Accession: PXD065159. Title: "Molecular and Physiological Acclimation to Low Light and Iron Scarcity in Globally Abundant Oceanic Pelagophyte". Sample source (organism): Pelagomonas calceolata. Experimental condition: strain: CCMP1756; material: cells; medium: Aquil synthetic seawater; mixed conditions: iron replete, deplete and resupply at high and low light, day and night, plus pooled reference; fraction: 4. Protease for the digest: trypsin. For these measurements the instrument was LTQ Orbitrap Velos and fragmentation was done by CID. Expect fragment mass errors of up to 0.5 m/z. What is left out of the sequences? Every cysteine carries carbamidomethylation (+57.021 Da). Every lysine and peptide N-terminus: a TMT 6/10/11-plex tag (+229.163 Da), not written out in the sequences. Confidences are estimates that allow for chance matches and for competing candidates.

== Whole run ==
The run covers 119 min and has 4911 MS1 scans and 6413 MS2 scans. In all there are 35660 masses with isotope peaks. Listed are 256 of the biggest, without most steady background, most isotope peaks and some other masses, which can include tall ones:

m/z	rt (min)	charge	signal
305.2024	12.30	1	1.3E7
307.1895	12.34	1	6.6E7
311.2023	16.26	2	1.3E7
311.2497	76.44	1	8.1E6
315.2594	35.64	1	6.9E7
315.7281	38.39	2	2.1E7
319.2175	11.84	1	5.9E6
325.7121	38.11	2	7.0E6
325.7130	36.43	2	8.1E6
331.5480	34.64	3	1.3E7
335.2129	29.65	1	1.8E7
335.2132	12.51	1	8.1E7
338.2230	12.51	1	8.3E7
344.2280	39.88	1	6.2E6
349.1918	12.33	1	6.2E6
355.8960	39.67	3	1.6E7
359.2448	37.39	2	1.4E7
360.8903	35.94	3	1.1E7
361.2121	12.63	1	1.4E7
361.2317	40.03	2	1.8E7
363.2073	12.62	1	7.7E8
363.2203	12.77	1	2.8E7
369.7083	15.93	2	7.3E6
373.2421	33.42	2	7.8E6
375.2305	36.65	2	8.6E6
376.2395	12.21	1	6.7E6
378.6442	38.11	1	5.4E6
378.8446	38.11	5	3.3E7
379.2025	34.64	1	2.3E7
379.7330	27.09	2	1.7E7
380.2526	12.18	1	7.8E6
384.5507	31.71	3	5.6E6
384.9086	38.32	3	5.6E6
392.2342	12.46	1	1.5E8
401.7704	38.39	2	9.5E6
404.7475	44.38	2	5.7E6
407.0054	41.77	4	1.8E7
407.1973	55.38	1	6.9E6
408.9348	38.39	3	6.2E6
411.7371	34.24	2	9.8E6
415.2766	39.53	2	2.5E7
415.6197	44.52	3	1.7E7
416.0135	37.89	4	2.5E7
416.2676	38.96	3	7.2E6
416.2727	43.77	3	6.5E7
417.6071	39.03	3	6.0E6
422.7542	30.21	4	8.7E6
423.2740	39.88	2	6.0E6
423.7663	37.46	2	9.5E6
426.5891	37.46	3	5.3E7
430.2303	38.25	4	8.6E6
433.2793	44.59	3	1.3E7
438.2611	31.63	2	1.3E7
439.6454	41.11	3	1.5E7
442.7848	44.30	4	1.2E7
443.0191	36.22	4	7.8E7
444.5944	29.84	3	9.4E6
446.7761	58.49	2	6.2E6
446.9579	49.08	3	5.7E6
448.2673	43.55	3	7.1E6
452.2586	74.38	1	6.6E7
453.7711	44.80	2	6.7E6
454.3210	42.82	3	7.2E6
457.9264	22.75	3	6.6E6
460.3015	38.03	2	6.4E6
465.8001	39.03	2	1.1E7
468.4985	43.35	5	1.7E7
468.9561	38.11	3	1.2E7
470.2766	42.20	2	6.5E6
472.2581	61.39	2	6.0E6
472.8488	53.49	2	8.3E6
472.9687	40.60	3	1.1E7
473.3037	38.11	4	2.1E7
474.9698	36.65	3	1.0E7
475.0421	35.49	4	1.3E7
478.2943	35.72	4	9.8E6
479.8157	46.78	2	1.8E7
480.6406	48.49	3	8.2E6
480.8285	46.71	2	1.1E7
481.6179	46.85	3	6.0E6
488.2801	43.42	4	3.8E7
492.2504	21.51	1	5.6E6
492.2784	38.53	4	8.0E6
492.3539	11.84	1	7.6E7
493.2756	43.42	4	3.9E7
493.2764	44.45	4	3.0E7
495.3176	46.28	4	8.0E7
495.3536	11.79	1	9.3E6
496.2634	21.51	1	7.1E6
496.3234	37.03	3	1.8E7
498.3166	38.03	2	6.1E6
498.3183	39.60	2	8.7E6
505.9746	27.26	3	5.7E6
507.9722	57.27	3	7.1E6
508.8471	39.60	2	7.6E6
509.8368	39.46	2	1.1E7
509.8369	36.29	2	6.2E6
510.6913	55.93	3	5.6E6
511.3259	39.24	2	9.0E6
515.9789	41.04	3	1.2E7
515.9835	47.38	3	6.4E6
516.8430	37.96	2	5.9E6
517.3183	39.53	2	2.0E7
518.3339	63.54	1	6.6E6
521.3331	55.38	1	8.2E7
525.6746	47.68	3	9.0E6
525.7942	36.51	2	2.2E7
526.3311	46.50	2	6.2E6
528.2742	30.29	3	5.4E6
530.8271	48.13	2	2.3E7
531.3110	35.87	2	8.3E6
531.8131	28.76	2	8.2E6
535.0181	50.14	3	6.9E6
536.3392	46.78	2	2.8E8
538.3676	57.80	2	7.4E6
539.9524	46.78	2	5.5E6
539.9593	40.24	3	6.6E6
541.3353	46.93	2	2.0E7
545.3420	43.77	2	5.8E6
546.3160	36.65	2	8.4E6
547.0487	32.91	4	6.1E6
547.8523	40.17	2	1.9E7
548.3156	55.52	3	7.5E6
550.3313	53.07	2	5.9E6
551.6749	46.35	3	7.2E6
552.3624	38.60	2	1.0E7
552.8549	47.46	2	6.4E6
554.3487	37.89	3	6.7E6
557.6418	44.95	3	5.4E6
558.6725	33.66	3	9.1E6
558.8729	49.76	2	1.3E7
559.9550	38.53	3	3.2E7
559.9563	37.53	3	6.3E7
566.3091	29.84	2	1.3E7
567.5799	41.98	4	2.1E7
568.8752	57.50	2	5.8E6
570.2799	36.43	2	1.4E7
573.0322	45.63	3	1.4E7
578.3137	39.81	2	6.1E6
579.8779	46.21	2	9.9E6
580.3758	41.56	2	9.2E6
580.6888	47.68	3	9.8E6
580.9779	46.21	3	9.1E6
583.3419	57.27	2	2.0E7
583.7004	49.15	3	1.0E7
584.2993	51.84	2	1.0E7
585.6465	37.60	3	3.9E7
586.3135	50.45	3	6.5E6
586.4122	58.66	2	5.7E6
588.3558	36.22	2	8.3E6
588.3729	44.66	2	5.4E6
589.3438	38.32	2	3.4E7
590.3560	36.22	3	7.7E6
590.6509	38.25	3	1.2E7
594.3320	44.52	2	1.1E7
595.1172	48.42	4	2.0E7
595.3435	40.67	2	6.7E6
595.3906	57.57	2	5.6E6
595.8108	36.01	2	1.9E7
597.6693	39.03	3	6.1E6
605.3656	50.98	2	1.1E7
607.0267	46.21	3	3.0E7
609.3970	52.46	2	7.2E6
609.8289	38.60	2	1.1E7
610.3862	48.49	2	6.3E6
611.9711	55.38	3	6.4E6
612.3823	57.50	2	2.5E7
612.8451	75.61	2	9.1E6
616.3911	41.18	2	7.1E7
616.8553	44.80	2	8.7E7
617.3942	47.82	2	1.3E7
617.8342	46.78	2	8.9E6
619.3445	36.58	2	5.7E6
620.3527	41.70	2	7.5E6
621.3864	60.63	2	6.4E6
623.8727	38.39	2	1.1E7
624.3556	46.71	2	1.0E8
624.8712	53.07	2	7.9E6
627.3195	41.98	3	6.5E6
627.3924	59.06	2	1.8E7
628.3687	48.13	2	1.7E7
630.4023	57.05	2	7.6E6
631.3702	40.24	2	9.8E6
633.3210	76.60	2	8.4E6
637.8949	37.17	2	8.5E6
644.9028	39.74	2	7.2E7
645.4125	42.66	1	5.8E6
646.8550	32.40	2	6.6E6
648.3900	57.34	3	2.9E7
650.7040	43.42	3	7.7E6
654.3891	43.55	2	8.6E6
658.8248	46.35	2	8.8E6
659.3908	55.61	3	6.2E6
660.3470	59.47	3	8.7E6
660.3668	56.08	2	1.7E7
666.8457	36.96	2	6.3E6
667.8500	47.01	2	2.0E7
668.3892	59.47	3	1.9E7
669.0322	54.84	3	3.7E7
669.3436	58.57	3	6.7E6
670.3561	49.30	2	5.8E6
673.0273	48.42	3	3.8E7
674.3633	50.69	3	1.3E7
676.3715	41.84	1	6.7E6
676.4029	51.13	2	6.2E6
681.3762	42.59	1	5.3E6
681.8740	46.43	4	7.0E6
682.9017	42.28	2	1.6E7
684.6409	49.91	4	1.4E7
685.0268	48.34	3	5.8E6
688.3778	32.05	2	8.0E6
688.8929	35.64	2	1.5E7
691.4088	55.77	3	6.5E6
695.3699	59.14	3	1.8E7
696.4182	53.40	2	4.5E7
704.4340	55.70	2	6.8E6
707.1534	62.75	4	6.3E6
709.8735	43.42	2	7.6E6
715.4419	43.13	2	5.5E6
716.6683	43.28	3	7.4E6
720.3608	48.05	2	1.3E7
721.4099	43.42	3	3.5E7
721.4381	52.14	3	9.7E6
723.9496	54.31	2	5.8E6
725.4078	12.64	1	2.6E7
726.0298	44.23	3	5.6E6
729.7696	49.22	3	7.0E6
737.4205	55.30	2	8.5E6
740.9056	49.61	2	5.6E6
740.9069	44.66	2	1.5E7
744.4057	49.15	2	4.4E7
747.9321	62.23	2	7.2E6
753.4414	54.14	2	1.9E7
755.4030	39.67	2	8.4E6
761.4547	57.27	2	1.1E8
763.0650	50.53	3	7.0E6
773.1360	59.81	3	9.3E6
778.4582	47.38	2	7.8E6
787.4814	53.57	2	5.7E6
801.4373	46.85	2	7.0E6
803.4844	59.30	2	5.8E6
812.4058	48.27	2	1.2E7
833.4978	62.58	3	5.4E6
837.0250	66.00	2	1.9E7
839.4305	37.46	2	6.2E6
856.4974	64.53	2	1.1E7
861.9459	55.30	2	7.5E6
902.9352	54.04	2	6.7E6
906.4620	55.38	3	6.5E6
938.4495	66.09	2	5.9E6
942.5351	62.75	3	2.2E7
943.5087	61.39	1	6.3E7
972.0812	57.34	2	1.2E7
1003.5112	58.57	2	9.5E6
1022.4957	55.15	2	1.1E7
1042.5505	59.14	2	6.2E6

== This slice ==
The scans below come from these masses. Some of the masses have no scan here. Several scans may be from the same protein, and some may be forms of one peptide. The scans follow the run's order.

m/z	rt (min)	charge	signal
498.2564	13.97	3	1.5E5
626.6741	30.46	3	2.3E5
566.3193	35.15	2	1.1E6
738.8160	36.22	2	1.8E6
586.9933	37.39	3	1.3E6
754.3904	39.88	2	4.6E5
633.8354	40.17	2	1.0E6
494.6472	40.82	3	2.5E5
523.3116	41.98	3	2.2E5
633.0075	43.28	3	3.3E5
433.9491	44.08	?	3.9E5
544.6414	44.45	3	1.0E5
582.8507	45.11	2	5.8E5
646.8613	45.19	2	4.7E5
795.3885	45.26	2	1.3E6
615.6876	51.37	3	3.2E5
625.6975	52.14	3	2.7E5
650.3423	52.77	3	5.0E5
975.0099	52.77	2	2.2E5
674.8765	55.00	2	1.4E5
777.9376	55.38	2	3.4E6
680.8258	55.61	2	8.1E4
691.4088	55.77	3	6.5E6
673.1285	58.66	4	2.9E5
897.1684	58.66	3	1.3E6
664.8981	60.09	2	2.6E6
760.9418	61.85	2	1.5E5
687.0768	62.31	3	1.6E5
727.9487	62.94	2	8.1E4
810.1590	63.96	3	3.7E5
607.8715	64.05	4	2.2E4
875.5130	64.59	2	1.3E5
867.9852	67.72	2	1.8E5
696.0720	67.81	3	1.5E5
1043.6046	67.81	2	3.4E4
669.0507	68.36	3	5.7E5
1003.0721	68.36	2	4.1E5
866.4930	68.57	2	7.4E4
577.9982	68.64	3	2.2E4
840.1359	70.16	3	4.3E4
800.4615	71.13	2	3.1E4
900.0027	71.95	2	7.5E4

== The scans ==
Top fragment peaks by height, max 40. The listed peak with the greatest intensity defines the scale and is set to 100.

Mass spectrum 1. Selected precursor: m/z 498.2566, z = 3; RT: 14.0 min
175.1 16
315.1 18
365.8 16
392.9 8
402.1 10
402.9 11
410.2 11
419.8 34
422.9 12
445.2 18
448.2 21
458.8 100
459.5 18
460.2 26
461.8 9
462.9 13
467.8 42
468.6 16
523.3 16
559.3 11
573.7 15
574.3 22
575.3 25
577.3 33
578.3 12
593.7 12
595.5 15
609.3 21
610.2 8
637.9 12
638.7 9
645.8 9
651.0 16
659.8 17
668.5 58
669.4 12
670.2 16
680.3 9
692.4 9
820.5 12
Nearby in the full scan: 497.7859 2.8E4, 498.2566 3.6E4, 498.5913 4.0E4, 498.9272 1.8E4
Top hit: SGAERADETATR, probability 0.99
Protein: tryptophan--tRNA ligase (PCAL00307_LOCUS22650, A0A7S4EDW2)
Peak annotations:
* 458.8 = b7^2
* 577.3 = y5
* 460.2 = y8^2
* 574.3 = b4
* 609.3 = b10^2
* 448.2 = y4
* 445.2 = b3
* 659.8 = b11^2
* 523.3 = b8^2
* 651.0 = b11-H2O^2
* 175.1 = y1
* 365.8 = b5^2
* 573.7 = b9^2
* 578.3 = y5 iso1
* 692.4 = y6

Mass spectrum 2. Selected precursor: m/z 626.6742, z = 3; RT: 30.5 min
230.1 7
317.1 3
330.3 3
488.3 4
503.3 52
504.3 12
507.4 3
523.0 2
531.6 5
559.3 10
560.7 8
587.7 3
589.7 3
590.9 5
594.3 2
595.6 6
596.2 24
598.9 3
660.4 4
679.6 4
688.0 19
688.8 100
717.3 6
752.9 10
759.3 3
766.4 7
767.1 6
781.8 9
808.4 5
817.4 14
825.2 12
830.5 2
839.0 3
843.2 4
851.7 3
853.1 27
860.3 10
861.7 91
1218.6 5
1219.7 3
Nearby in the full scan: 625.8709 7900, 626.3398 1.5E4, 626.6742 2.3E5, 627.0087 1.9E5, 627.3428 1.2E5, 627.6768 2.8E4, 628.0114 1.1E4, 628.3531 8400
Top hit: unassigned

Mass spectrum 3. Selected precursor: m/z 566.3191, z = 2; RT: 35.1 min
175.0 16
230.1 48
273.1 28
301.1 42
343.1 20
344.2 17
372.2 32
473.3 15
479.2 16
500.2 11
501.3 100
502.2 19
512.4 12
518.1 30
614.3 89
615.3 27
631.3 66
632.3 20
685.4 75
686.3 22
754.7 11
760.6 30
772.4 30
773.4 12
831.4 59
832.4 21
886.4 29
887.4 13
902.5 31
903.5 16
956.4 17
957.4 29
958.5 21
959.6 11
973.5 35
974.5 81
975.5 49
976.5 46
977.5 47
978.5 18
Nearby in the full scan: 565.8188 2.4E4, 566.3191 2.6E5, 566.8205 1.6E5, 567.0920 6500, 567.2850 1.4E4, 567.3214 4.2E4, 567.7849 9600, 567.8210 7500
Top hit: AAELASNAR, probability 0.99
Protein: Uncharacterized protein (PECAL_6P07950, A0A8J2T2Q4)
Peak annotations:
* 501.3 = b3
* 614.3 = b4
* 685.4 = b5
* 631.3 = y6
* 831.4 = y8
* 301.1 = b1
* 372.2 = b2
* 772.4 = b6
* 518.1 = y5
* 760.6 = y7
* 957.4 = b8
* 886.4 = b7
* 273.1 = a1
* 615.3 = b4 iso1
* 686.3 = b5 iso1
* 832.4 = y8 iso1
* 958.5 = b8 iso1
* 343.1 = y3-NH3
* 632.3 = y6 iso1
* 502.2 = b3 iso1
* 175.0 = y1
* 473.3 = a3
* 887.4 = b7 iso1
* 773.4 = b6 iso1
* 500.2 = y5-H2O

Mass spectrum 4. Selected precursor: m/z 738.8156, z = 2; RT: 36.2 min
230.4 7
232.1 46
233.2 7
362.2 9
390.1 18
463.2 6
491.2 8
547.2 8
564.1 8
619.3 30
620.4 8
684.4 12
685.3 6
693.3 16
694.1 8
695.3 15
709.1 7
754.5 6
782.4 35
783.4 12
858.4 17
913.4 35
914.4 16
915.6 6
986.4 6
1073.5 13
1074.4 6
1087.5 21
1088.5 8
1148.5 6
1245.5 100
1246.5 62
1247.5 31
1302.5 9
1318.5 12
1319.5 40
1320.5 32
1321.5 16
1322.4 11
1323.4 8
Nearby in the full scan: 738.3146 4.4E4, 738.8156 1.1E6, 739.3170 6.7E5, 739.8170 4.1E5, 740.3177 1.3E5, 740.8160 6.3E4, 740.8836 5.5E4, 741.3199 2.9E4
Top hit: CTQYMCGDGR, probability 0.99
Protein: Cation-transporting P-type ATPase N-terminal domain-containing protein (PECAL_6P04890, A0A8J2T1N8)
Peak annotations:
* 1245.5 = b8
* 1246.5 = b8 iso1
* 232.1 = y2
* 913.4 = b5
* 782.4 = b4
* 619.3 = b3
* 1087.5 = y9
* 390.1 = b1
* 858.4 = y7
* 914.4 = b5 iso1
* 695.3 = y6
* 1073.5 = b6
* 783.4 = b4 iso1
* 362.2 = a1
* 1302.5 = b9
* 564.1 = y5
* 491.2 = b2
* 620.4 = b3 iso1
* 547.2 = y5-NH3
* 1088.5 = y9 iso1
* 463.2 = a2
* 1074.4 = b6 iso1
* 986.4 = y8

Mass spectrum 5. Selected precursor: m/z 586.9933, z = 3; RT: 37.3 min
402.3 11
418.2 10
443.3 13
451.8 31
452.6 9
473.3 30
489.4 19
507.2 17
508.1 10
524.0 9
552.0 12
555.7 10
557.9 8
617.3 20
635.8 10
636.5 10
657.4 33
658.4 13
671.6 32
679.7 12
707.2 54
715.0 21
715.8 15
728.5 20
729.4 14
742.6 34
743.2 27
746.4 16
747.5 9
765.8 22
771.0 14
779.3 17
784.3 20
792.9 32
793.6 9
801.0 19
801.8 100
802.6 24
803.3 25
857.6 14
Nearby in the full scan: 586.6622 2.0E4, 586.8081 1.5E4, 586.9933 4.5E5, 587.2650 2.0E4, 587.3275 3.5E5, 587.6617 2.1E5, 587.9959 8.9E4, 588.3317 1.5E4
Top hit: TAALAAEREQAAATR, probability 0.99
Protein: GB1/RHD3-type G domain-containing protein (PECAL_3P25230, A0A8J2WYD6)
Peak annotations:
* 707.2 = b12^2
* 742.6 = b13^2
* 657.4 = b5
* 671.6 = b11^2
* 792.9 = b14^2
* 451.8 = y8^2
* 473.3 = b3
* 715.0 = y14^2
* 617.3 = y6
* 728.5 = b6
* 489.4 = y5
* 507.2 = b8^2 or y9-H2O^2
* 746.4 = y7
* 857.6 = b7
* 658.4 = b5 iso1
* 552.0 = y10^2
* 402.3 = b2
* 418.2 = y4
* 747.5 = y7 iso1

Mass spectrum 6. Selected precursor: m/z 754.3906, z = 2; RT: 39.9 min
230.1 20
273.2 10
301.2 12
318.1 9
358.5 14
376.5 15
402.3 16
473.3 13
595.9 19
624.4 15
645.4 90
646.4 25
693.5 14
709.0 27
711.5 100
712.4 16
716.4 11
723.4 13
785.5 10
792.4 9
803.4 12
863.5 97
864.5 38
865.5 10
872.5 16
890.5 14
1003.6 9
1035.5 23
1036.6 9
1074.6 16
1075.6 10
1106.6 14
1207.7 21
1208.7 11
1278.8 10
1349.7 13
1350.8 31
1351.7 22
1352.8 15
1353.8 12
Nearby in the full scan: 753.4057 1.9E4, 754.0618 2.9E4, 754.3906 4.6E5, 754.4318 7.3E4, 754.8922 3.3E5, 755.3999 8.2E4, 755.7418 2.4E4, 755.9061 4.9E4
Top hit: ATAGDASSIAVCR, probability 0.99
Protein: Translin (PCAL00307_LOCUS18766, A0A7S4EC85)
Peak annotations:
* 863.5 = y8
* 645.4 = b5
* 864.5 = y8 iso1
* 646.4 = b5 iso1
* 1035.5 = y10
* 1207.7 = y12
* 402.3 = b2
* 1074.6 = b10
* 872.5 = b8-H2O
* 1106.6 = y11
* 890.5 = b8
* 473.3 = b3
* 301.2 = b1
* 803.4 = b7
* 716.4 = b6
* 1208.7 = y12 iso1
* 785.5 = b7-H2O
* 1075.6 = b10 iso1
* 273.2 = a1
* 1036.6 = y10 iso1
* 318.1 = y2-NH3
* 792.4 = y7
* 1003.6 = b9

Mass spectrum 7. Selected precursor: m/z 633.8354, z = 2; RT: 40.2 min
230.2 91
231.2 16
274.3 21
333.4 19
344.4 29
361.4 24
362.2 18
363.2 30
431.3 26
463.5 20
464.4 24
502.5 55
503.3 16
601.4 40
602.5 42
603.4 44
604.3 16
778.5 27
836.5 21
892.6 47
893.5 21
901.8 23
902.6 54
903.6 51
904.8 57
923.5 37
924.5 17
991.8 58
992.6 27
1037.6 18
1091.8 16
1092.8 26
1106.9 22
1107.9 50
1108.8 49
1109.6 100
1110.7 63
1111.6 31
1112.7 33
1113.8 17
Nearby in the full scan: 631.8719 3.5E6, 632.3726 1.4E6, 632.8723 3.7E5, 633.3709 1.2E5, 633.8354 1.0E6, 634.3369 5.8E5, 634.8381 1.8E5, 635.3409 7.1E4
Top hit: NSAEFNVTR, probability 0.99
Protein: Lon protease homolog (PECAL_1P17930, A0A8J2WEL0)
Peak annotations:
* 991.8 = b7
* 502.5 = b3
* 892.6 = b6
* 923.5 = y8
* 344.4 = b1
* 992.6 = b7 iso1
* 778.5 = b5
* 1092.8 = b8
* 431.3 = b2
* 893.5 = b6 iso1
* 836.5 = y7
* 924.5 = y8 iso1
* 503.3 = b3 iso1

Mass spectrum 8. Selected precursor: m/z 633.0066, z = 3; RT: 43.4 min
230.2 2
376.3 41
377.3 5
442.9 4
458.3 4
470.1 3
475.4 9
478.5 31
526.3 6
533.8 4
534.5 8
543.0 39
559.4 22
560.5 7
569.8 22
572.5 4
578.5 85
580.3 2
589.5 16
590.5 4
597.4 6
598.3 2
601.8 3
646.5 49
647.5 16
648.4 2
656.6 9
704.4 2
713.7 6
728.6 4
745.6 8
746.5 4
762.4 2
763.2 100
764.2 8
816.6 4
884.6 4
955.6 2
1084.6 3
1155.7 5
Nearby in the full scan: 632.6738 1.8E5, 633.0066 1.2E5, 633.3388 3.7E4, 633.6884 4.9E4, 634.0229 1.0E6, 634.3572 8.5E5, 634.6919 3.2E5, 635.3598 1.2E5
Top hit: no confident match

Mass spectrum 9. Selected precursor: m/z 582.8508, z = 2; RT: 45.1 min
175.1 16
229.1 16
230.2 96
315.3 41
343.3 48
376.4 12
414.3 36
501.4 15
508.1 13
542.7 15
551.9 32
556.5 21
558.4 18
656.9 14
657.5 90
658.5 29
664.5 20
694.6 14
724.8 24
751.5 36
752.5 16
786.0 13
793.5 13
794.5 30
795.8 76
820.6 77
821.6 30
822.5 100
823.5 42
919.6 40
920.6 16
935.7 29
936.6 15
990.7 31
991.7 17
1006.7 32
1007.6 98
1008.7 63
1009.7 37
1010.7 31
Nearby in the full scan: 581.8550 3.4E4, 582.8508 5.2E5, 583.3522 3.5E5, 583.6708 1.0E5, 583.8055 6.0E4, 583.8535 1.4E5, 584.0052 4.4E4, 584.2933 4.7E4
Top hit: IASGVYVAR, probability 0.99
Protein: Nucleoside-diphosphate kinase (PCAL00307_LOCUS11631, A0A7S3ZWT6)
Peak annotations:
* 822.5 = y8
* 657.5 = b5
* 820.6 = b6
* 343.3 = b1
* 823.5 = y8 iso1
* 315.3 = a1
* 919.6 = b7
* 751.5 = y7
* 414.3 = b2
* 990.7 = b8
* 821.6 = b6 iso1
* 658.5 = b5 iso1
* 664.5 = y6
* 558.4 = b4
* 991.7 = b8 iso1
* 175.1 = y1
* 752.5 = y7 iso1
* 229.1 = y2-NH3
* 920.6 = b7 iso1
* 501.4 = b3
* 376.4 = y7^2

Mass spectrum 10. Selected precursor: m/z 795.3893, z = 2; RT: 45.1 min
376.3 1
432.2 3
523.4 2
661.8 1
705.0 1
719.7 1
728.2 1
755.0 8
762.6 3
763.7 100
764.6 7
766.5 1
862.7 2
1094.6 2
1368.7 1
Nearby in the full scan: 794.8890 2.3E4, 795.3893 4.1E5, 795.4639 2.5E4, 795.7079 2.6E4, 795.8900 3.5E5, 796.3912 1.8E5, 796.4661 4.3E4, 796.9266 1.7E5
Top hit: SDNMM[Oxidation]NEFK, probability 0.50; SDNM[Oxidation]MNEFK, probability 0.40
The fragments leave the site open.
Protein: Cation-transporting P-type ATPase N-terminal domain-containing protein (PECAL_6P04890, A0A8J2T1N8)
Peak annotations (best match):
* 432.2 = b2
* 523.4 = y2
* 376.3 = y1

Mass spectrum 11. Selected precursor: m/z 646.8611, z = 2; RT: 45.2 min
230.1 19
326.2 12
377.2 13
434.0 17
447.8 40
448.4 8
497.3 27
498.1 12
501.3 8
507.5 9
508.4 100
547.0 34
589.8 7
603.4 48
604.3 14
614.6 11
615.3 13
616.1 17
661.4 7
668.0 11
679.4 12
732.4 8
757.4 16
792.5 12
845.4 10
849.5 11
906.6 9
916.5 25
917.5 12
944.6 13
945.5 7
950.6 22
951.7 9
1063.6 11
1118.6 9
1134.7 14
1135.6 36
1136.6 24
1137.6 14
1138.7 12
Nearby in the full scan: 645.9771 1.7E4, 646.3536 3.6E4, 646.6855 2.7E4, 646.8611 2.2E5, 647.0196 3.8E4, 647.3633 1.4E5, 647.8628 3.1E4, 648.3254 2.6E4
Top hit: FGGSTLGTPAR, probability 0.99
Protein: Mitochondrial carrier protein (PCAL00307_LOCUS8730, A0A7S3ZT93)
Peak annotations:
* 916.5 = y10
* 950.6 = b8
* 377.2 = b1
* 679.4 = b5
* 326.2 = y3-NH3
* 792.5 = b6
* 917.5 = y10 iso1
* 849.5 = b7
* 1118.6 = b10
* 951.7 = b8 iso1
* 501.3 = y5
* 661.4 = b5-H2O

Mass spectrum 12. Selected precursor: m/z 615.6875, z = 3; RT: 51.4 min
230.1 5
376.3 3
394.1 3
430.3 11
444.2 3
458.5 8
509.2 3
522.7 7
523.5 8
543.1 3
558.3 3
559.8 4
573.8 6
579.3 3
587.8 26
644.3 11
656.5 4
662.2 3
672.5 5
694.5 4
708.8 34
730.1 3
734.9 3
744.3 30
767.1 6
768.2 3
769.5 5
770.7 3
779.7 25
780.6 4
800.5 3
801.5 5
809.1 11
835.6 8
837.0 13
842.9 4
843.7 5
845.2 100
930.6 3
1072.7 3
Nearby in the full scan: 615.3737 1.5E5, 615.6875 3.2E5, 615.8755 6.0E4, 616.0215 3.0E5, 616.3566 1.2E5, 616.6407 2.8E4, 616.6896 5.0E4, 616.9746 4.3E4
Top hit: GAAKEEELEAALR, probability 0.99
Protein: GB1/RHD3-type G domain-containing protein (PECAL_3P25230, A0A8J2WYD6)
Peak annotations:
* 708.8 = b9^2 or y10^2
* 744.3 = b10^2 or y11^2
* 587.8 = b7^2
* 779.7 = b11^2
* 430.3 = y4
* 644.3 = b8^2
* 458.5 = b5^2
* 672.5 = y6
* 801.5 = y7
* 769.5 = b4-NH3
* 930.6 = y8
* 770.7 = b4-NH3 iso1

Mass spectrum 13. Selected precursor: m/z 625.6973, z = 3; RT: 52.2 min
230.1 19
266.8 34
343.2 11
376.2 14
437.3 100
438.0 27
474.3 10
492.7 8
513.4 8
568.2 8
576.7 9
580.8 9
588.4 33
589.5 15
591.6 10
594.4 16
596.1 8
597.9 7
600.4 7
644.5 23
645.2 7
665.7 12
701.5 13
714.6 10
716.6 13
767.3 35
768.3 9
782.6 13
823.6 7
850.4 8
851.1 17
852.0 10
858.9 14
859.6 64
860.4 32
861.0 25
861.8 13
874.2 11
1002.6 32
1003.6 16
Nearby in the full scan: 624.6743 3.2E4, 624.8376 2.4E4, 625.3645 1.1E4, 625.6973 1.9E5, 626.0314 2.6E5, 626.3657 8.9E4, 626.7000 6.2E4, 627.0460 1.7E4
Top hit: IMNPTTDVLEKR, probability 0.99
Protein: O-acetylhomoserine aminocarboxypropyltransferase (PCAL00307_LOCUS1086, A0A7S3ZJY0)
Peak annotations:
* 437.3 = y5^2
* 767.3 = y11^2
* 266.8 = y2^2
* 588.4 = b3
* 1002.6 = b7
* 644.5 = y9^2 or y3-NH3
* 851.1 = b11^2
* 1003.6 = b7 iso1
* 589.5 = b3 iso1
* 701.5 = y10^2
* 343.2 = b1
* 474.3 = b2
* 596.1 = y8^2
* 492.7 = b7-H2O^2

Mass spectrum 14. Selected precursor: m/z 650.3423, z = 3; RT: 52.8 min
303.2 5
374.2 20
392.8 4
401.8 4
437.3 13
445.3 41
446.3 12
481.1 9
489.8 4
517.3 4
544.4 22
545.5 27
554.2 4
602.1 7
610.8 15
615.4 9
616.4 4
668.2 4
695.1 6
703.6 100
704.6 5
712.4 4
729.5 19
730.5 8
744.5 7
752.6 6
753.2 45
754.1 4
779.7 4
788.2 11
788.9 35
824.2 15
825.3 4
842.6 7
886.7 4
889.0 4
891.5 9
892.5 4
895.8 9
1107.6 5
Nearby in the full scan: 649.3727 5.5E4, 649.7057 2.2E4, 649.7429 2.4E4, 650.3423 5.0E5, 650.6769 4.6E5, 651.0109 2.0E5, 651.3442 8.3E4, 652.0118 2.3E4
Top hit: SSLESSASELNAVAAQR, probability 0.99
Protein: GB1/RHD3-type G domain-containing protein (PECAL_3P25230, A0A8J2WYD6)
Peak annotations:
* 703.6 = b12^2
* 753.2 = b13^2
* 445.3 = y4
* 545.5 = b9-H2O^2
* 544.4 = y5
* 374.2 = y3
* 729.5 = y7
* 610.8 = b10^2
* 824.2 = b15^2
* 446.3 = y4 iso1
* 788.2 = b14^2
* 481.1 = b8-H2O^2
* 615.4 = y6
* 891.5 = b7
* 730.5 = y7 iso1
* 842.6 = y8
* 1107.6 = b9
* 303.2 = y2
* 616.4 = y6 iso1
* 892.5 = b7 iso1
* 517.3 = b3
* 489.8 = b8^2
* 712.4 = y7-NH3

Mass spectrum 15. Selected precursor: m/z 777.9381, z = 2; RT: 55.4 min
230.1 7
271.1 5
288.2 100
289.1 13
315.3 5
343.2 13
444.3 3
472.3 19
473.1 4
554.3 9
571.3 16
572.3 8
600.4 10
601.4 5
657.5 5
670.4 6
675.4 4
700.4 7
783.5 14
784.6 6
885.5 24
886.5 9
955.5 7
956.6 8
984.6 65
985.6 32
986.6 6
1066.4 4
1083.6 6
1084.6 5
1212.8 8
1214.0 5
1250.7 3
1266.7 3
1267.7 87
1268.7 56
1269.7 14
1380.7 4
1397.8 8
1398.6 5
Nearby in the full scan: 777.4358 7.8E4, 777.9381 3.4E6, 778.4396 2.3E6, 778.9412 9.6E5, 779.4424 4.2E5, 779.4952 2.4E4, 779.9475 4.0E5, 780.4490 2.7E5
Top hit: LEQGDLVPADIR, probability 0.99
Protein: Cation-transporting P-type ATPase N-terminal domain-containing protein (PECAL_6P04890, A0A8J2T1N8)
Peak annotations:
* 288.2 = y2
* 1267.7 = b10
* 984.6 = b7
* 1268.7 = b10 iso1
* 985.6 = b7 iso1
* 885.5 = b6
* 472.3 = b2
* 571.3 = y5
* 783.5 = y7
* 343.2 = b1
* 600.4 = b3
* 886.5 = b6 iso1
* 554.3 = y5-NH3
* 956.6 = a7
* 955.5 = y9
* 1083.6 = y10
* 784.6 = y7 iso1
* 670.4 = y6
* 657.5 = b4
* 315.3 = a1
* 1084.6 = y10 iso1
* 601.4 = b3 iso1
* 473.1 = b2 iso1
* 1380.7 = b11
* 1250.7 = b10-NH3
* 444.3 = a2

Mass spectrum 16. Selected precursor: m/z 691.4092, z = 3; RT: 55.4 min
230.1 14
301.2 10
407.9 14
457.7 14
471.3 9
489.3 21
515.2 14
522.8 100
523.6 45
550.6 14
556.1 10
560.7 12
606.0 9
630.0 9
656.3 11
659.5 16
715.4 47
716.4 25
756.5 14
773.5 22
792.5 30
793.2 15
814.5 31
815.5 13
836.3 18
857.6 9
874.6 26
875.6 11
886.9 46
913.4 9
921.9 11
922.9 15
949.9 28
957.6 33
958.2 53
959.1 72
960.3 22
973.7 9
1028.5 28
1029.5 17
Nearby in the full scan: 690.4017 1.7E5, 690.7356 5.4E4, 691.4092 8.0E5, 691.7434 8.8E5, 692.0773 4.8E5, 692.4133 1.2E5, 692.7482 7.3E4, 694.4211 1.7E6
Top hit: ATSPEVVDAVTGAIKR, probability 0.99
Protein: Cation-transporting P-type ATPase N-terminal domain-containing protein (PECAL_6P04890, A0A8J2T1N8)
Peak annotations:
* 522.8 = y8^2
* 715.4 = b5
* 886.9 = y15^2
* 814.5 = b6
* 792.5 = y13^2
* 1028.5 = b8
* 949.9 = b15^2
* 874.6 = y6
* 773.5 = y5
* 489.3 = b3
* 836.3 = y14^2
* 1029.5 = b8 iso1
* 550.6 = b9^2
* 407.9 = b6^2
* 756.5 = y5-NH3
* 815.5 = b6 iso1
* 875.6 = y6 iso1
* 301.2 = b1
* 973.7 = y7
* 857.6 = y6-NH3
* 630.0 = y10^2
* 913.4 = b7
* 471.3 = b3-H2O

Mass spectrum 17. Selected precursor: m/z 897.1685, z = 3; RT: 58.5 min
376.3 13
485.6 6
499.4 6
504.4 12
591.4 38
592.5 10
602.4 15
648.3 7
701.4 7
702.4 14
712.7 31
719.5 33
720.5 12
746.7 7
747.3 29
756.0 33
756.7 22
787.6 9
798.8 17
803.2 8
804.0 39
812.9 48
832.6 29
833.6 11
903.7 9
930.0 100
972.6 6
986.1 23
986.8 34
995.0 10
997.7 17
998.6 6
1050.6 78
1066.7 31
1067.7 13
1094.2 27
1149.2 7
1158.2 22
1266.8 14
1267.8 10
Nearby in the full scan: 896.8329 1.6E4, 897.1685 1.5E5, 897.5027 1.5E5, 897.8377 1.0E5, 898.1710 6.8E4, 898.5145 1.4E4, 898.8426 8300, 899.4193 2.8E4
Top hit: RTDGQPLPTVESIYALQSQK, probability 0.99
Protein: Cation-transporting P-type ATPase N-terminal domain-containing protein (PECAL_6P04890, A0A8J2T1N8)
Peak annotations:
* 930.0 = b15^2
* 812.9 = b13^2
* 591.4 = y3
* 719.5 = y4
* 756.0 = b12^2
* 1066.7 = y7
* 712.7 = b11^2
* 832.6 = y5
* 986.1 = b16^2
* 798.8 = y12^2
* 997.7 = b7
* 602.4 = b3
* 1266.8 = y9
* 702.4 = y4-NH3
* 376.3 = y1
* 1067.7 = y7 iso1
* 720.5 = y4 iso1
* 504.4 = y2
* 833.6 = y5 iso1
* 592.5 = y3 iso1
* 1267.8 = y9 iso1
* 903.7 = y6
* 787.6 = b5
* 648.3 = b10^2
* 701.4 = y4-H2O
* 998.6 = b7 iso1
* 499.4 = b7^2

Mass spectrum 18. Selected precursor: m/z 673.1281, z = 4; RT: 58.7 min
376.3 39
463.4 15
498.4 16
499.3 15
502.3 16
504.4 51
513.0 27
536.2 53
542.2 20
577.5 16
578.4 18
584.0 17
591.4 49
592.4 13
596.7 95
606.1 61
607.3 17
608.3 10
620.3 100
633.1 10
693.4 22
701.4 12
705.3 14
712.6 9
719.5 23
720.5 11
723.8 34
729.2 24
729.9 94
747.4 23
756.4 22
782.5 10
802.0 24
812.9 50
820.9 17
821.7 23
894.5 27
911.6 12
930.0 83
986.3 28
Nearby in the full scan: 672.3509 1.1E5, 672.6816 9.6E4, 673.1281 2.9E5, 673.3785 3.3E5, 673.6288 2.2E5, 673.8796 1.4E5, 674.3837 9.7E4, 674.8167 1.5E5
The same neutral mass as scan 17, in a different charge state and at about the same time. The peaks in common include that scan's b12^2, b13^2, b15^2, b16^2, y1, y2, y3 and y4.
Top hit: RTDGQPLPTVESIYALQSQK, probability 0.90
Protein: Cation-transporting P-type ATPase N-terminal domain-containing protein (PECAL_6P04890, A0A8J2T1N8)
Peak annotations:
* 930.0 = b15^2
* 504.4 = y2
* 812.9 = b13^2
* 591.4 = y3
* 376.3 = y1
* 986.3 = b16^2
* 719.5 = y4
* 756.4 = b12^2
* 592.4 = y3 iso1
* 701.4 = y4-H2O
* 720.5 = y4 iso1
* 712.6 = b11^2

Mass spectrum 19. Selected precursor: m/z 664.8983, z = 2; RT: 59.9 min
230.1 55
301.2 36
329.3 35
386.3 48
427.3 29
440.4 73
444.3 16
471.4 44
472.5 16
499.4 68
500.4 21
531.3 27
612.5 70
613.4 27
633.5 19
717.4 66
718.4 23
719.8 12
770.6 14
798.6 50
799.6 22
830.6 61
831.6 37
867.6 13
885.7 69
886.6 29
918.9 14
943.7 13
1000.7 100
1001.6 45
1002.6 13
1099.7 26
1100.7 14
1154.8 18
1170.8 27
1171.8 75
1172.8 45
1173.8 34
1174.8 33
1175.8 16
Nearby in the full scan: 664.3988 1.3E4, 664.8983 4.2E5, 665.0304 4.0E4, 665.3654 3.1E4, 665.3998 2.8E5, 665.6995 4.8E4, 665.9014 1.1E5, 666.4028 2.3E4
Top hit: VGILWSPTAR, probability 0.99
Protein: Cation-transporting P-type ATPase N-terminal domain-containing protein (PECAL_6P04890, A0A8J2T1N8)
Peak annotations:
* 1000.7 = y9
* 612.5 = b4
* 885.7 = b6
* 499.4 = b3
* 717.4 = y6
* 830.6 = y7
* 798.6 = b5
* 386.3 = b2
* 1001.6 = y9 iso1
* 471.4 = a3
* 831.6 = y7 iso1
* 301.2 = a1
* 329.3 = b1
* 427.3 = y4-NH3
* 886.6 = b6 iso1
* 613.4 = b4 iso1
* 531.3 = y5
* 718.4 = y6 iso1
* 799.6 = b5 iso1
* 500.4 = b3 iso1
* 1154.8 = b9
* 444.3 = y4
* 943.7 = y8
* 867.6 = b6-H2O

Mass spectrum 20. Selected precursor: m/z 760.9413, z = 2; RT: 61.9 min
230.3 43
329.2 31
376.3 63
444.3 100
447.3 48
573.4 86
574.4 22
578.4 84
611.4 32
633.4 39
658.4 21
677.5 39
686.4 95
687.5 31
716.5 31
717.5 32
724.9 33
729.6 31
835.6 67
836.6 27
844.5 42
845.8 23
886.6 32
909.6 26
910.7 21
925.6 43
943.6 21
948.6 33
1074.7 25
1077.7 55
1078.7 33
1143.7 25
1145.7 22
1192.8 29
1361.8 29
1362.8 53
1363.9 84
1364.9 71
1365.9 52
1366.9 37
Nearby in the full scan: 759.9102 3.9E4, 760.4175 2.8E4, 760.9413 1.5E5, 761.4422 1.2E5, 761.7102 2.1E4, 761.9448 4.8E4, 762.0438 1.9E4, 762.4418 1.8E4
Top hit: VDELASVMAK, probability 0.99
Protein: a variant or close relative of 60S ribosomal protein L13a (PCAL00307_LOCUS20753, A0A7S4A6M8)
Peak annotations:
* 444.3 = b2
* 686.4 = b4
* 573.4 = b3
* 578.4 = y3
* 835.6 = y6
* 376.3 = y1
* 1077.7 = y8
* 447.3 = y2
* 925.6 = b7-H2O
* 844.5 = b6
* 677.5 = y4
* 948.6 = y7
* 1078.7 = y8 iso1
* 329.2 = b1
* 687.5 = b4 iso1
* 1192.8 = y9
* 836.6 = y6 iso1
* 1074.7 = b8
* 1145.7 = b9
* 574.4 = b3 iso1
* 943.6 = b7
* 658.4 = a4

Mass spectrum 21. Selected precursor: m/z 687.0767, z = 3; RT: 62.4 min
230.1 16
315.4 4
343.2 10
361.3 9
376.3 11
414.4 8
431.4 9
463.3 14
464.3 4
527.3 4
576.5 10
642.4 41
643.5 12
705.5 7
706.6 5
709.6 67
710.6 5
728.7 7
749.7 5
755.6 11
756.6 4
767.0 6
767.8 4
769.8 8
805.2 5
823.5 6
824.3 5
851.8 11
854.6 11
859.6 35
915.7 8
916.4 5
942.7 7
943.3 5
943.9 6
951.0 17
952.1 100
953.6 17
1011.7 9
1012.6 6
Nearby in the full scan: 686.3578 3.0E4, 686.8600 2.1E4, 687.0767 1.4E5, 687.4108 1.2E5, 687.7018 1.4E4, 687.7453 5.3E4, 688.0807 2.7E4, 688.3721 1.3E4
Top hit: LALDLVSQERELSK, probability 0.99
Protein: Lon protease homolog (PECAL_1P17930, A0A8J2WEL0)
Peak annotations:
* 709.6 = y10^2
* 642.4 = b4
* 463.3 = y2
* 643.5 = b4 iso1
* 854.6 = b6
* 755.6 = b5
* 376.3 = y1
* 343.2 = b1
* 576.5 = y3
* 431.4 = y5^2
* 414.4 = b2
* 705.5 = y4
* 767.0 = y11^2
* 823.5 = y12^2
* 756.6 = b5 iso1
* 527.3 = b3
* 315.4 = a1
* 464.3 = y2 iso1

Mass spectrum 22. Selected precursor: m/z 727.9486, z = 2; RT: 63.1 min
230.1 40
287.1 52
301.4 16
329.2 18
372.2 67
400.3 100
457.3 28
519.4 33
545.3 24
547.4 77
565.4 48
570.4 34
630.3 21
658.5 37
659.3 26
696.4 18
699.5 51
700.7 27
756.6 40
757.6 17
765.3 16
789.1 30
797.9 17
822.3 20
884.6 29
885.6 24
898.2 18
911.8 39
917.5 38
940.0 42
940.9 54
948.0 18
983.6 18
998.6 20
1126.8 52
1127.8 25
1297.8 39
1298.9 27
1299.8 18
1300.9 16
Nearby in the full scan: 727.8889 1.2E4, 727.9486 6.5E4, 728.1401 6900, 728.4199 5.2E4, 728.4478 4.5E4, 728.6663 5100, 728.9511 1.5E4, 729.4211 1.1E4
Top hit: VGALEGQVLALR, probability 0.99
Protein: Uncharacterized protein (PECAL_4P11850, A0A8J2SV97)
Peak annotations:
* 1126.8 = y11
* 699.5 = y6 or b5
* 756.6 = y7
* 570.4 = b4
* 884.6 = b7
* 457.3 = b3
* 1127.8 = y11 iso1
* 998.6 = y9
* 983.6 = b8
* 329.2 = b1
* 757.6 = y7 iso1
* 301.4 = a1

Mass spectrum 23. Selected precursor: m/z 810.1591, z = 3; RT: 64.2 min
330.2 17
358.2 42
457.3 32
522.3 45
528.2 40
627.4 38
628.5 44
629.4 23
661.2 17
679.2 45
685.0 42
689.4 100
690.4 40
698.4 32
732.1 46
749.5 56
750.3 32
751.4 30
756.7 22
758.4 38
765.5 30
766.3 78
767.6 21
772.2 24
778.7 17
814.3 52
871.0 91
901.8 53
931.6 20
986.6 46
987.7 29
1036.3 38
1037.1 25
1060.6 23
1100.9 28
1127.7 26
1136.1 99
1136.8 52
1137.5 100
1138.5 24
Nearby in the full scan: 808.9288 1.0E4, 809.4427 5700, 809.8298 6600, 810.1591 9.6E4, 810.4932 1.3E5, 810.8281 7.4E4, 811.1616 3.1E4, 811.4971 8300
Top hit: QVAVAISKIEELPKTD, probability 0.99
Protein: Uncharacterized protein (PCAL00307_LOCUS2007, A0A7S3ZKY3)
Peak annotations:
* 689.4 = y4
* 871.0 = b12^2
* 766.3 = y9^2
* 749.5 = b10^2
* 901.8 = y12^2
* 814.3 = b11^2
* 986.6 = y14^2
* 732.1 = b14^3
* 628.5 = b8^2
* 358.2 = b1
* 685.0 = b9^2
* 528.2 = b3
* 690.4 = y4 iso1
* 627.4 = b4
* 1036.3 = y15^2
* 698.4 = b5
* 457.3 = b2
* 1060.6 = y7
* 931.6 = y6
* 330.2 = a1

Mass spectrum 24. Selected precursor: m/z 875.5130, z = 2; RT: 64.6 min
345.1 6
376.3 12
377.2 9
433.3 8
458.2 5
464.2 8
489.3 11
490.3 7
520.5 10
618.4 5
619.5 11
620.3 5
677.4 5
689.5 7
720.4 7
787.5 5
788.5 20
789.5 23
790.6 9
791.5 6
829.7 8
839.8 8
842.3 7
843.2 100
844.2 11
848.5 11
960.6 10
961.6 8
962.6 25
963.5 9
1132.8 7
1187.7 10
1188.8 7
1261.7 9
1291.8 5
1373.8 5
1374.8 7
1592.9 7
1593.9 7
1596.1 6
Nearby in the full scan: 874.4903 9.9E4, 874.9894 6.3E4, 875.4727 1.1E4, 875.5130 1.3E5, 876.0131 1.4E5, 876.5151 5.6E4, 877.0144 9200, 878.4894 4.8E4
Top hit: FSVGGLGDVAEIK, probability 0.99
Protein: Lon protease homolog (PECAL_1P17930, A0A8J2WEL0)
Peak annotations:
* 962.6 = b8
* 788.5 = y5
* 376.3 = y1
* 489.3 = y2
* 960.6 = y7
* 1187.7 = y10
* 1261.7 = b11
* 377.2 = b1
* 963.5 = b8 iso1
* 464.2 = b2
* 961.6 = y7 iso1
* 1188.8 = y10 iso1
* 1374.8 = b12
* 689.5 = y4
* 1132.8 = b10
* 1373.8 = y12
* 618.4 = y3
* 620.3 = b4
* 677.4 = b5

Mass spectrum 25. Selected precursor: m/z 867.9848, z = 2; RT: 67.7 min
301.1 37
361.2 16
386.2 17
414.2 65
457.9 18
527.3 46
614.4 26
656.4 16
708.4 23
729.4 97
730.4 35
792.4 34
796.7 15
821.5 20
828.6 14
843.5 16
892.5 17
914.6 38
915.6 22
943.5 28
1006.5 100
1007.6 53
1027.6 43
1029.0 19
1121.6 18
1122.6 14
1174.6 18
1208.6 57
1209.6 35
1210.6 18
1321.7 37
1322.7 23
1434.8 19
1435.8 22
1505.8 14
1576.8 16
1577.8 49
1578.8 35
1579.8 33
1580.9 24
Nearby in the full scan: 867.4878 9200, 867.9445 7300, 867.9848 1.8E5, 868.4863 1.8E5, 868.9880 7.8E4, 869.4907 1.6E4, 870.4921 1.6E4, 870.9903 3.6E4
Top hit: ALLSDNALFAEVSR, probability 0.99
Protein: Uncharacterized protein (PECAL_5P02150, A0A8J2SSZ6)
Peak annotations:
* 1006.5 = y9
* 729.4 = b5
* 414.2 = b2
* 1208.6 = y11
* 1007.6 = y9 iso1
* 527.3 = b3
* 1027.6 = b8
* 914.6 = b7
* 1321.7 = y12
* 301.1 = b1
* 730.4 = b5 iso1
* 1209.6 = y11 iso1
* 614.4 = b4
* 708.4 = y6
* 1322.7 = y12 iso1
* 915.6 = b7 iso1
* 821.5 = y7
* 1434.8 = y13
* 1121.6 = y10
* 1174.6 = b9
* 386.2 = a2
* 892.5 = y8
* 843.5 = b6
* 361.2 = y3
* 1122.6 = y10 iso1

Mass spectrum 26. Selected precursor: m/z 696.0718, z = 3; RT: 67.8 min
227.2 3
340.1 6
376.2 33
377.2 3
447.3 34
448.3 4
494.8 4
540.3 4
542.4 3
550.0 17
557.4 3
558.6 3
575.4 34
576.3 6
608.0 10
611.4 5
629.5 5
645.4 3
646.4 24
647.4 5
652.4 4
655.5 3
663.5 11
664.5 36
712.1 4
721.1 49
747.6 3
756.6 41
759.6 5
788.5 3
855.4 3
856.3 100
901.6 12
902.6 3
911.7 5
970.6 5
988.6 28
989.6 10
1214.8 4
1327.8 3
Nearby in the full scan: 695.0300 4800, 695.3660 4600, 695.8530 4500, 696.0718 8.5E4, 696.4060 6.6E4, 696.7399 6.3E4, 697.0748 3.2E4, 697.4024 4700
Top hit: VALCDLSPELLAQAK, probability 0.99
Protein: Methyltransferase type 12 domain-containing protein (PECAL_5P26500, A0A8J2WRS5)
Peak annotations:
* 856.3 = b14^2
* 721.1 = b11^2
* 756.6 = b12^2
* 664.5 = b10^2
* 575.4 = y3
* 447.3 = y2
* 376.2 = y1
* 988.6 = b7
* 646.4 = y4
* 550.0 = y8^2
* 901.6 = b6
* 608.0 = b9^2
* 989.6 = b7 iso1
* 576.3 = y3 iso1
* 759.6 = y5
* 970.6 = b7-H2O
* 629.5 = y4-NH3
* 647.4 = y4 iso1
* 1214.8 = b9
* 448.3 = y2 iso1
* 494.8 = b7^2
* 712.1 = b11-H2O^2
* 902.6 = b6 iso1
* 377.2 = y1 iso1
* 1327.8 = b10
* 788.5 = b5
* 747.6 = b12-H2O^2
* 557.4 = y3-H2O
* 645.4 = a4

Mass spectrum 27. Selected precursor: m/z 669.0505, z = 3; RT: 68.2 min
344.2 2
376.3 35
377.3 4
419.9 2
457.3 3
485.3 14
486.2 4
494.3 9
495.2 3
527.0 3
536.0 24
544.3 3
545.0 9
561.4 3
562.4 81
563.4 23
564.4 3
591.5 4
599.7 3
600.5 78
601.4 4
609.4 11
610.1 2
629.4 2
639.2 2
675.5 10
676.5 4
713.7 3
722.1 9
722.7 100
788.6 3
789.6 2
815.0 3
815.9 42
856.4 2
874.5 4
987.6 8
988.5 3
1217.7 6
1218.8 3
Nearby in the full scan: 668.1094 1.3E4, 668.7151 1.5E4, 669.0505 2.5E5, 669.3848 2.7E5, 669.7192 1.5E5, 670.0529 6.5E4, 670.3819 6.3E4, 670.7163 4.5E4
Top hit: VQGDGSTITEILWK, probability 0.99
Protein: Cation-transporting P-type ATPase N-terminal domain-containing protein (PECAL_6P04890, A0A8J2T1N8)
Peak annotations:
* 722.7 = b12^2
* 562.4 = y2
* 600.5 = b10-H2O^2
* 815.9 = b13^2
* 376.3 = y1
* 536.0 = b9-H2O^2
* 563.4 = y2 iso1
* 485.3 = b8-H2O^2
* 609.4 = b10^2
* 675.5 = y3
* 494.3 = b8^2
* 545.0 = b9^2
* 987.6 = b8
* 1217.7 = b10
* 377.3 = y1 iso1
* 676.5 = y3 iso1
* 874.5 = b7
* 988.5 = b8 iso1
* 457.3 = b2
* 1218.8 = b10 iso1
* 788.6 = y4
* 856.4 = b7-H2O
* 629.4 = b4

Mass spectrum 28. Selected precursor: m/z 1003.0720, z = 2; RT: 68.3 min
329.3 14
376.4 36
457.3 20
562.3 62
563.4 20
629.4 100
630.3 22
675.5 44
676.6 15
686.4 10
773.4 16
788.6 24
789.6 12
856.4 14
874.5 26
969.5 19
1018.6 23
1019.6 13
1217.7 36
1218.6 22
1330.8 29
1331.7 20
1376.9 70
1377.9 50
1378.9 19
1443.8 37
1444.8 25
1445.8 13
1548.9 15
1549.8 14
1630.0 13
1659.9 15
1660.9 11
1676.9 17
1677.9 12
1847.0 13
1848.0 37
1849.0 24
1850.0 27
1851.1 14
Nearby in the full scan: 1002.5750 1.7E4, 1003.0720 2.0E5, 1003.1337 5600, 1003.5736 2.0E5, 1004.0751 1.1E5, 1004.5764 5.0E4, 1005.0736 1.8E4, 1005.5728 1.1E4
The same neutral mass as scan 27, in a different charge state and at about the same time. Shared peaks include scan 27's b2, b4, b7, b10, y1, y2, y3 and y4.
Top hit: VQGDGSTITEILWK, probability 0.99
Protein: Cation-transporting P-type ATPase N-terminal domain-containing protein (PECAL_6P04890, A0A8J2T1N8)
Peak annotations:
* 629.4 = b4
* 1376.9 = y10
* 562.3 = y2
* 1377.9 = y10 iso1
* 675.5 = y3
* 1443.8 = b12
* 1217.7 = b10
* 376.4 = y1
* 1330.8 = b11
* 874.5 = b7
* 1444.8 = b12 iso1
* 788.6 = y4
* 1018.6 = y6
* 1218.6 = b10 iso1
* 630.3 = b4 iso1
* 457.3 = b2
* 563.4 = y2 iso1
* 1331.7 = b11 iso1
* 969.5 = b8-H2O
* 1676.9 = y13
* 773.4 = b6
* 676.6 = y3 iso1
* 1548.9 = y12
* 1659.9 = y13-NH3
* 1549.8 = y12 iso1
* 329.3 = b1
* 856.4 = b7-H2O
* 1019.6 = y6 iso1
* 1630.0 = b13
* 1677.9 = y13 iso1
* 789.6 = y4 iso1
* 1660.9 = y13-NH3 iso1
* 686.4 = b5

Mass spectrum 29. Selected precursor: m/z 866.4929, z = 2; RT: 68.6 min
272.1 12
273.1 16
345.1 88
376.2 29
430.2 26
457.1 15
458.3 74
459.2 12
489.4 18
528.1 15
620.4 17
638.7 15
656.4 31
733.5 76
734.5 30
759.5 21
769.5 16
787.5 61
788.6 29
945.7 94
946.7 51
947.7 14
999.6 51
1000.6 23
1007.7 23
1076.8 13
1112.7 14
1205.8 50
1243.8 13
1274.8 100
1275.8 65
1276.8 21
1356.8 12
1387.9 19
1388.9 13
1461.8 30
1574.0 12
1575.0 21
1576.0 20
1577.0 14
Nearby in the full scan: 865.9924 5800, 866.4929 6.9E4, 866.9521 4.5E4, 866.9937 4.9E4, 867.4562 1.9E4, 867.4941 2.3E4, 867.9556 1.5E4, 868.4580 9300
Top hit: DLPTMPDLMLK, probability 0.99
Protein: Uncharacterized protein (PCAL00307_LOCUS2007, A0A7S3ZKY3)
Peak annotations:
* 1274.8 = y9
* 945.7 = y6
* 345.1 = b1
* 733.5 = y4
* 458.3 = b2
* 1275.8 = y9 iso1
* 787.5 = b5
* 946.7 = y6 iso1
* 999.6 = b7
* 656.4 = b4
* 734.5 = y4 iso1
* 788.6 = b5 iso1
* 376.2 = y1
* 430.2 = a2
* 1000.6 = b7 iso1
* 759.5 = a5
* 1387.9 = y10
* 489.4 = y2
* 620.4 = y3
* 769.5 = b5-H2O
* 1112.7 = b8
* 1076.8 = y7
* 1388.9 = y10 iso1
* 1243.8 = b9
* 459.2 = b2 iso1
* 1356.8 = b10

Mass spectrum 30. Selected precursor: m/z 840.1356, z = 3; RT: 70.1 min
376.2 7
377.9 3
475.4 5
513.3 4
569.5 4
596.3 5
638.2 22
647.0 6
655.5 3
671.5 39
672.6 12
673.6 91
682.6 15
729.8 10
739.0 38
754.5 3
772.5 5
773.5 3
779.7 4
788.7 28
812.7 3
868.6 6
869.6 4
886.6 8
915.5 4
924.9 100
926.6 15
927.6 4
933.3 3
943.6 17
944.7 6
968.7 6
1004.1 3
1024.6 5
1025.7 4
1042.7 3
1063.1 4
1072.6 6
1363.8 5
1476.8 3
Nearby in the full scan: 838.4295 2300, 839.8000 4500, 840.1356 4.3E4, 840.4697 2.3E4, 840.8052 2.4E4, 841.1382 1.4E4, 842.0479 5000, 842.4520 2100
Top hit: GAGSGGLFEDATALVGNTPVVK, probability 0.90
Protein: Tryptophan synthase beta chain-like PALP domain-containing protein (PECAL_2P12200, A0A8J2WTY2)
Peak annotations:
* 924.9 = b18^2
* 673.6 = b13-H2O^2
* 671.5 = y4
* 739.0 = b14^2
* 788.7 = b15^2
* 638.2 = b12-H2O^2 or b12-NH3^2
* 943.6 = y7
* 926.6 = y7-NH3
* 682.6 = b13^2
* 672.6 = y4 iso1
* 729.8 = b14-H2O^2
* 886.6 = y6
* 376.2 = y1
* 868.6 = y6-H2O
* 647.0 = b12^2
* 944.7 = y7 iso1
* 1024.6 = y8-H2O
* 772.5 = y5
* 475.4 = y2
* 596.3 = b11^2
* 1363.8 = b13
* 927.6 = y7-NH3 iso1
* 915.5 = b18-H2O^2
* 1063.1 = b21-H2O^2
* 773.5 = y5 iso1
* 754.5 = y5-H2O
* 1476.8 = b14
* 655.5 = y11-H2O^2
* 1042.7 = y8

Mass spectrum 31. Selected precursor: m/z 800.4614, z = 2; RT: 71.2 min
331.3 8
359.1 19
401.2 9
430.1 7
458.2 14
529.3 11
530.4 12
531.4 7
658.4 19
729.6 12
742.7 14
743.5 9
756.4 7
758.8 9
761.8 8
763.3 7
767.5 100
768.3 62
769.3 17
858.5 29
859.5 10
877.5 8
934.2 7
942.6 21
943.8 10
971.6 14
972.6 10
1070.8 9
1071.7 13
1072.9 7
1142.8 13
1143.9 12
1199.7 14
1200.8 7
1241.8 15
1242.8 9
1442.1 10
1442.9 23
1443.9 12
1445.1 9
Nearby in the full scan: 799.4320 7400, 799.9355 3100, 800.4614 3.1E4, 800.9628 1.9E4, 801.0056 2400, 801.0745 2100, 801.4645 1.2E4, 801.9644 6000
Top hit: EVAEAELVELLR, probability 0.99
Protein: Aspartyl/asparaginy/proline hydroxylase domain-containing protein (PCAL00307_LOCUS20451, A0A7S4A6J3)
Peak annotations:
* 858.5 = b6
* 942.6 = y8
* 359.1 = b1
* 658.4 = b4
* 1241.8 = y11
* 971.6 = b7
* 742.7 = y6
* 1199.7 = b9
* 458.2 = b2
* 1071.7 = y9
* 1142.8 = y10
* 729.6 = b5
* 530.4 = y4
* 529.3 = b3
* 943.8 = y8 iso1
* 859.5 = b6 iso1
* 972.6 = b7 iso1
* 401.2 = y3
* 1242.8 = y11 iso1
* 331.3 = a1
* 1200.8 = b9 iso1
* 1072.9 = y9 iso1

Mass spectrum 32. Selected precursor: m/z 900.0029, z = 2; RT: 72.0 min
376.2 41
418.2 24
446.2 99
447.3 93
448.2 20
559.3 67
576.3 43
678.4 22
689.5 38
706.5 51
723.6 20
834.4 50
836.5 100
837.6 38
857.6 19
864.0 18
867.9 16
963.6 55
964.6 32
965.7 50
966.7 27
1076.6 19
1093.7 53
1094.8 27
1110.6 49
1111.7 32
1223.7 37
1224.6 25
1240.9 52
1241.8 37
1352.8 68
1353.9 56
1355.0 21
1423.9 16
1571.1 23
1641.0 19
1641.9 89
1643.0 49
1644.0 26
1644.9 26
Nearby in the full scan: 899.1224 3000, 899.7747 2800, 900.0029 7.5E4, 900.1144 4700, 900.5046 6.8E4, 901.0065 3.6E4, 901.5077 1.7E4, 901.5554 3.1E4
Top hit: SELFQEFLEAK, probability 0.99
Protein: B box-type domain-containing protein (PECAL_1P15180, A0A8J2WQT3)
Peak annotations:
* 836.5 = y5
* 446.2 = b2
* 1352.8 = b9
* 559.3 = b3
* 963.6 = b6
* 1093.7 = y7
* 1240.9 = y8
* 706.5 = b4
* 834.4 = b5
* 965.7 = y6
* 1110.6 = b7
* 576.3 = y3
* 376.2 = y1
* 837.6 = y5 iso1
* 689.5 = y4
* 1223.7 = b8
* 1241.8 = y8 iso1
* 1111.7 = b7 iso1
* 964.6 = b6 iso1
* 1094.8 = y7 iso1
* 966.7 = y6 iso1
* 1224.6 = b8 iso1
* 418.2 = a2
* 678.4 = a4
* 1076.6 = y7-NH3
* 1423.9 = b10

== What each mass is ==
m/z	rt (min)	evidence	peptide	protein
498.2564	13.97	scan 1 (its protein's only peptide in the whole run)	SGAERADETATR	tryptophan--tRNA ligase (A0A7S4EDW2) (rests on one peptide)
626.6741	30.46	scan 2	unknown	-
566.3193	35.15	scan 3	AAELASNAR	Uncharacterized protein (A0A8J2T2Q4)
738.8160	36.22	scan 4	CTQYMCGDGR	Cation-transporting P-type ATPase N-terminal domain-containing protein (A0A8J2T1N8)
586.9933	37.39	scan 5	TAALAAEREQAAATR	GB1/RHD3-type G domain-containing protein (A0A8J2WYD6)
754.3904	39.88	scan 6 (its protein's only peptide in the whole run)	ATAGDASSIAVCR	Translin (A0A7S4EC85) (rests on one peptide)
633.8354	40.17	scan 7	NSAEFNVTR	Lon protease homolog (A0A8J2WEL0)
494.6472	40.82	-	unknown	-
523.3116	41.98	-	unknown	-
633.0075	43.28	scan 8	unknown	-
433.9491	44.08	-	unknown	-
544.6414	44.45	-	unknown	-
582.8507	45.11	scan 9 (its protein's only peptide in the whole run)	IASGVYVAR	Nucleoside-diphosphate kinase (A0A7S3ZWT6) (rests on one peptide)
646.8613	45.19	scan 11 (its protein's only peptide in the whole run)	FGGSTLGTPAR	Mitochondrial carrier protein (A0A7S3ZT93) (rests on one peptide)
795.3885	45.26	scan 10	SDNMM[Oxidation]NEFK (site uncertain)	Cation-transporting P-type ATPase N-terminal domain-containing protein (A0A8J2T1N8)
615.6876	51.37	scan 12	GAAKEEELEAALR	GB1/RHD3-type G domain-containing protein (A0A8J2WYD6)
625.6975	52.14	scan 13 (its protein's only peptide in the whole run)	IMNPTTDVLEKR	O-acetylhomoserine aminocarboxypropyltransferase (A0A7S3ZJY0) (rests on one peptide)
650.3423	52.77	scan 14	SSLESSASELNAVAAQR	GB1/RHD3-type G domain-containing protein (A0A8J2WYD6)
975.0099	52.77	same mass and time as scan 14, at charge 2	SSLESSASELNAVAAQR	GB1/RHD3-type G domain-containing protein (A0A8J2WYD6)
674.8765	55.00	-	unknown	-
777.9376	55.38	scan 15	LEQGDLVPADIR	Cation-transporting P-type ATPase N-terminal domain-containing protein (A0A8J2T1N8)
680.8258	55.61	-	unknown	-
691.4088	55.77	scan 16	ATSPEVVDAVTGAIKR	Cation-transporting P-type ATPase N-terminal domain-containing protein (A0A8J2T1N8)
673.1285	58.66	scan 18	RTDGQPLPTVESIYALQSQK	Cation-transporting P-type ATPase N-terminal domain-containing protein (A0A8J2T1N8)
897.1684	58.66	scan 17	RTDGQPLPTVESIYALQSQK	Cation-transporting P-type ATPase N-terminal domain-containing protein (A0A8J2T1N8)
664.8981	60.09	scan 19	VGILWSPTAR	Cation-transporting P-type ATPase N-terminal domain-containing protein (A0A8J2T1N8)
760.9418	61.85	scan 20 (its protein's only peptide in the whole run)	VDELASVMAK	a variant or close relative of 60S ribosomal protein L13a (A0A7S4A6M8) (rests on one peptide)
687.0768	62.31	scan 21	LALDLVSQERELSK	Lon protease homolog (A0A8J2WEL0)
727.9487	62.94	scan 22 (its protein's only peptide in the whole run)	VGALEGQVLALR	Uncharacterized protein (A0A8J2SV97) (rests on one peptide)
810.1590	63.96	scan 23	QVAVAISKIEELPKTD	Uncharacterized protein (A0A7S3ZKY3)
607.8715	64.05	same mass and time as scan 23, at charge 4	QVAVAISKIEELPKTD	Uncharacterized protein (A0A7S3ZKY3)
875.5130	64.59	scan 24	FSVGGLGDVAEIK	Lon protease homolog (A0A8J2WEL0)
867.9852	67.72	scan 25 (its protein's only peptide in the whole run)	ALLSDNALFAEVSR	Uncharacterized protein (A0A8J2SSZ6) (rests on one peptide)
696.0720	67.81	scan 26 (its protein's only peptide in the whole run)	VALCDLSPELLAQAK	Methyltransferase type 12 domain-containing protein (A0A8J2WRS5) (rests on one peptide)
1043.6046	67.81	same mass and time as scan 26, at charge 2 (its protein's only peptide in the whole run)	VALCDLSPELLAQAK	Methyltransferase type 12 domain-containing protein (A0A8J2WRS5) (rests on one peptide)
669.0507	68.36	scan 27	VQGDGSTITEILWK	Cation-transporting P-type ATPase N-terminal domain-containing protein (A0A8J2T1N8)
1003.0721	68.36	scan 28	VQGDGSTITEILWK	Cation-transporting P-type ATPase N-terminal domain-containing protein (A0A8J2T1N8)
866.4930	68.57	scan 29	DLPTMPDLMLK	Uncharacterized protein (A0A7S3ZKY3)
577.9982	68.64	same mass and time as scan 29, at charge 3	DLPTMPDLMLK	Uncharacterized protein (A0A7S3ZKY3)
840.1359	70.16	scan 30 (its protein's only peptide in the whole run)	GAGSGGLFEDATALVGNTPVVK	Tryptophan synthase beta chain-like PALP domain-containing protein (A0A8J2WTY2) (rests on one peptide)
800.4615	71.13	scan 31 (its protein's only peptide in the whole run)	EVAEAELVELLR	Aspartyl/asparaginy/proline hydroxylase domain-containing protein (A0A7S4A6J3) (rests on one peptide)
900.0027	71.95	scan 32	SELFQEFLEAK	B box-type domain-containing protein (A0A8J2WQT3)

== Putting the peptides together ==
- Scans 4, 10, 15, 16, 17, 18, 19, 27 and 28: 7 peptides of Cation-transporting P-type ATPase N-terminal domain-containing protein (PECAL_6P04890, A0A8J2T1N8). These scans cover residues 139-147, 178-189, 445-458, 546-555, 699-708, 1077-1096 and 1506-1521 of its 1532 residues.
- Scans 5, 12 and 14: 3 peptides of GB1/RHD3-type G domain-containing protein (PECAL_3P25230, A0A8J2WYD6). These scans cover residues 696-710, 762-774 and 905-921 of its 1107 residues.
- Scans 7, 21 and 24: 3 peptides of Lon protease homolog (PECAL_1P17930, A0A8J2WEL0). These scans cover residues 300-313, 408-416 and 504-516 of its 911 residues.
- Scans 23 and 29: 2 peptides of Uncharacterized protein (PCAL00307_LOCUS2007, A0A7S3ZKY3). These scans cover residues 172-182 and 208-223 of its 223 residues.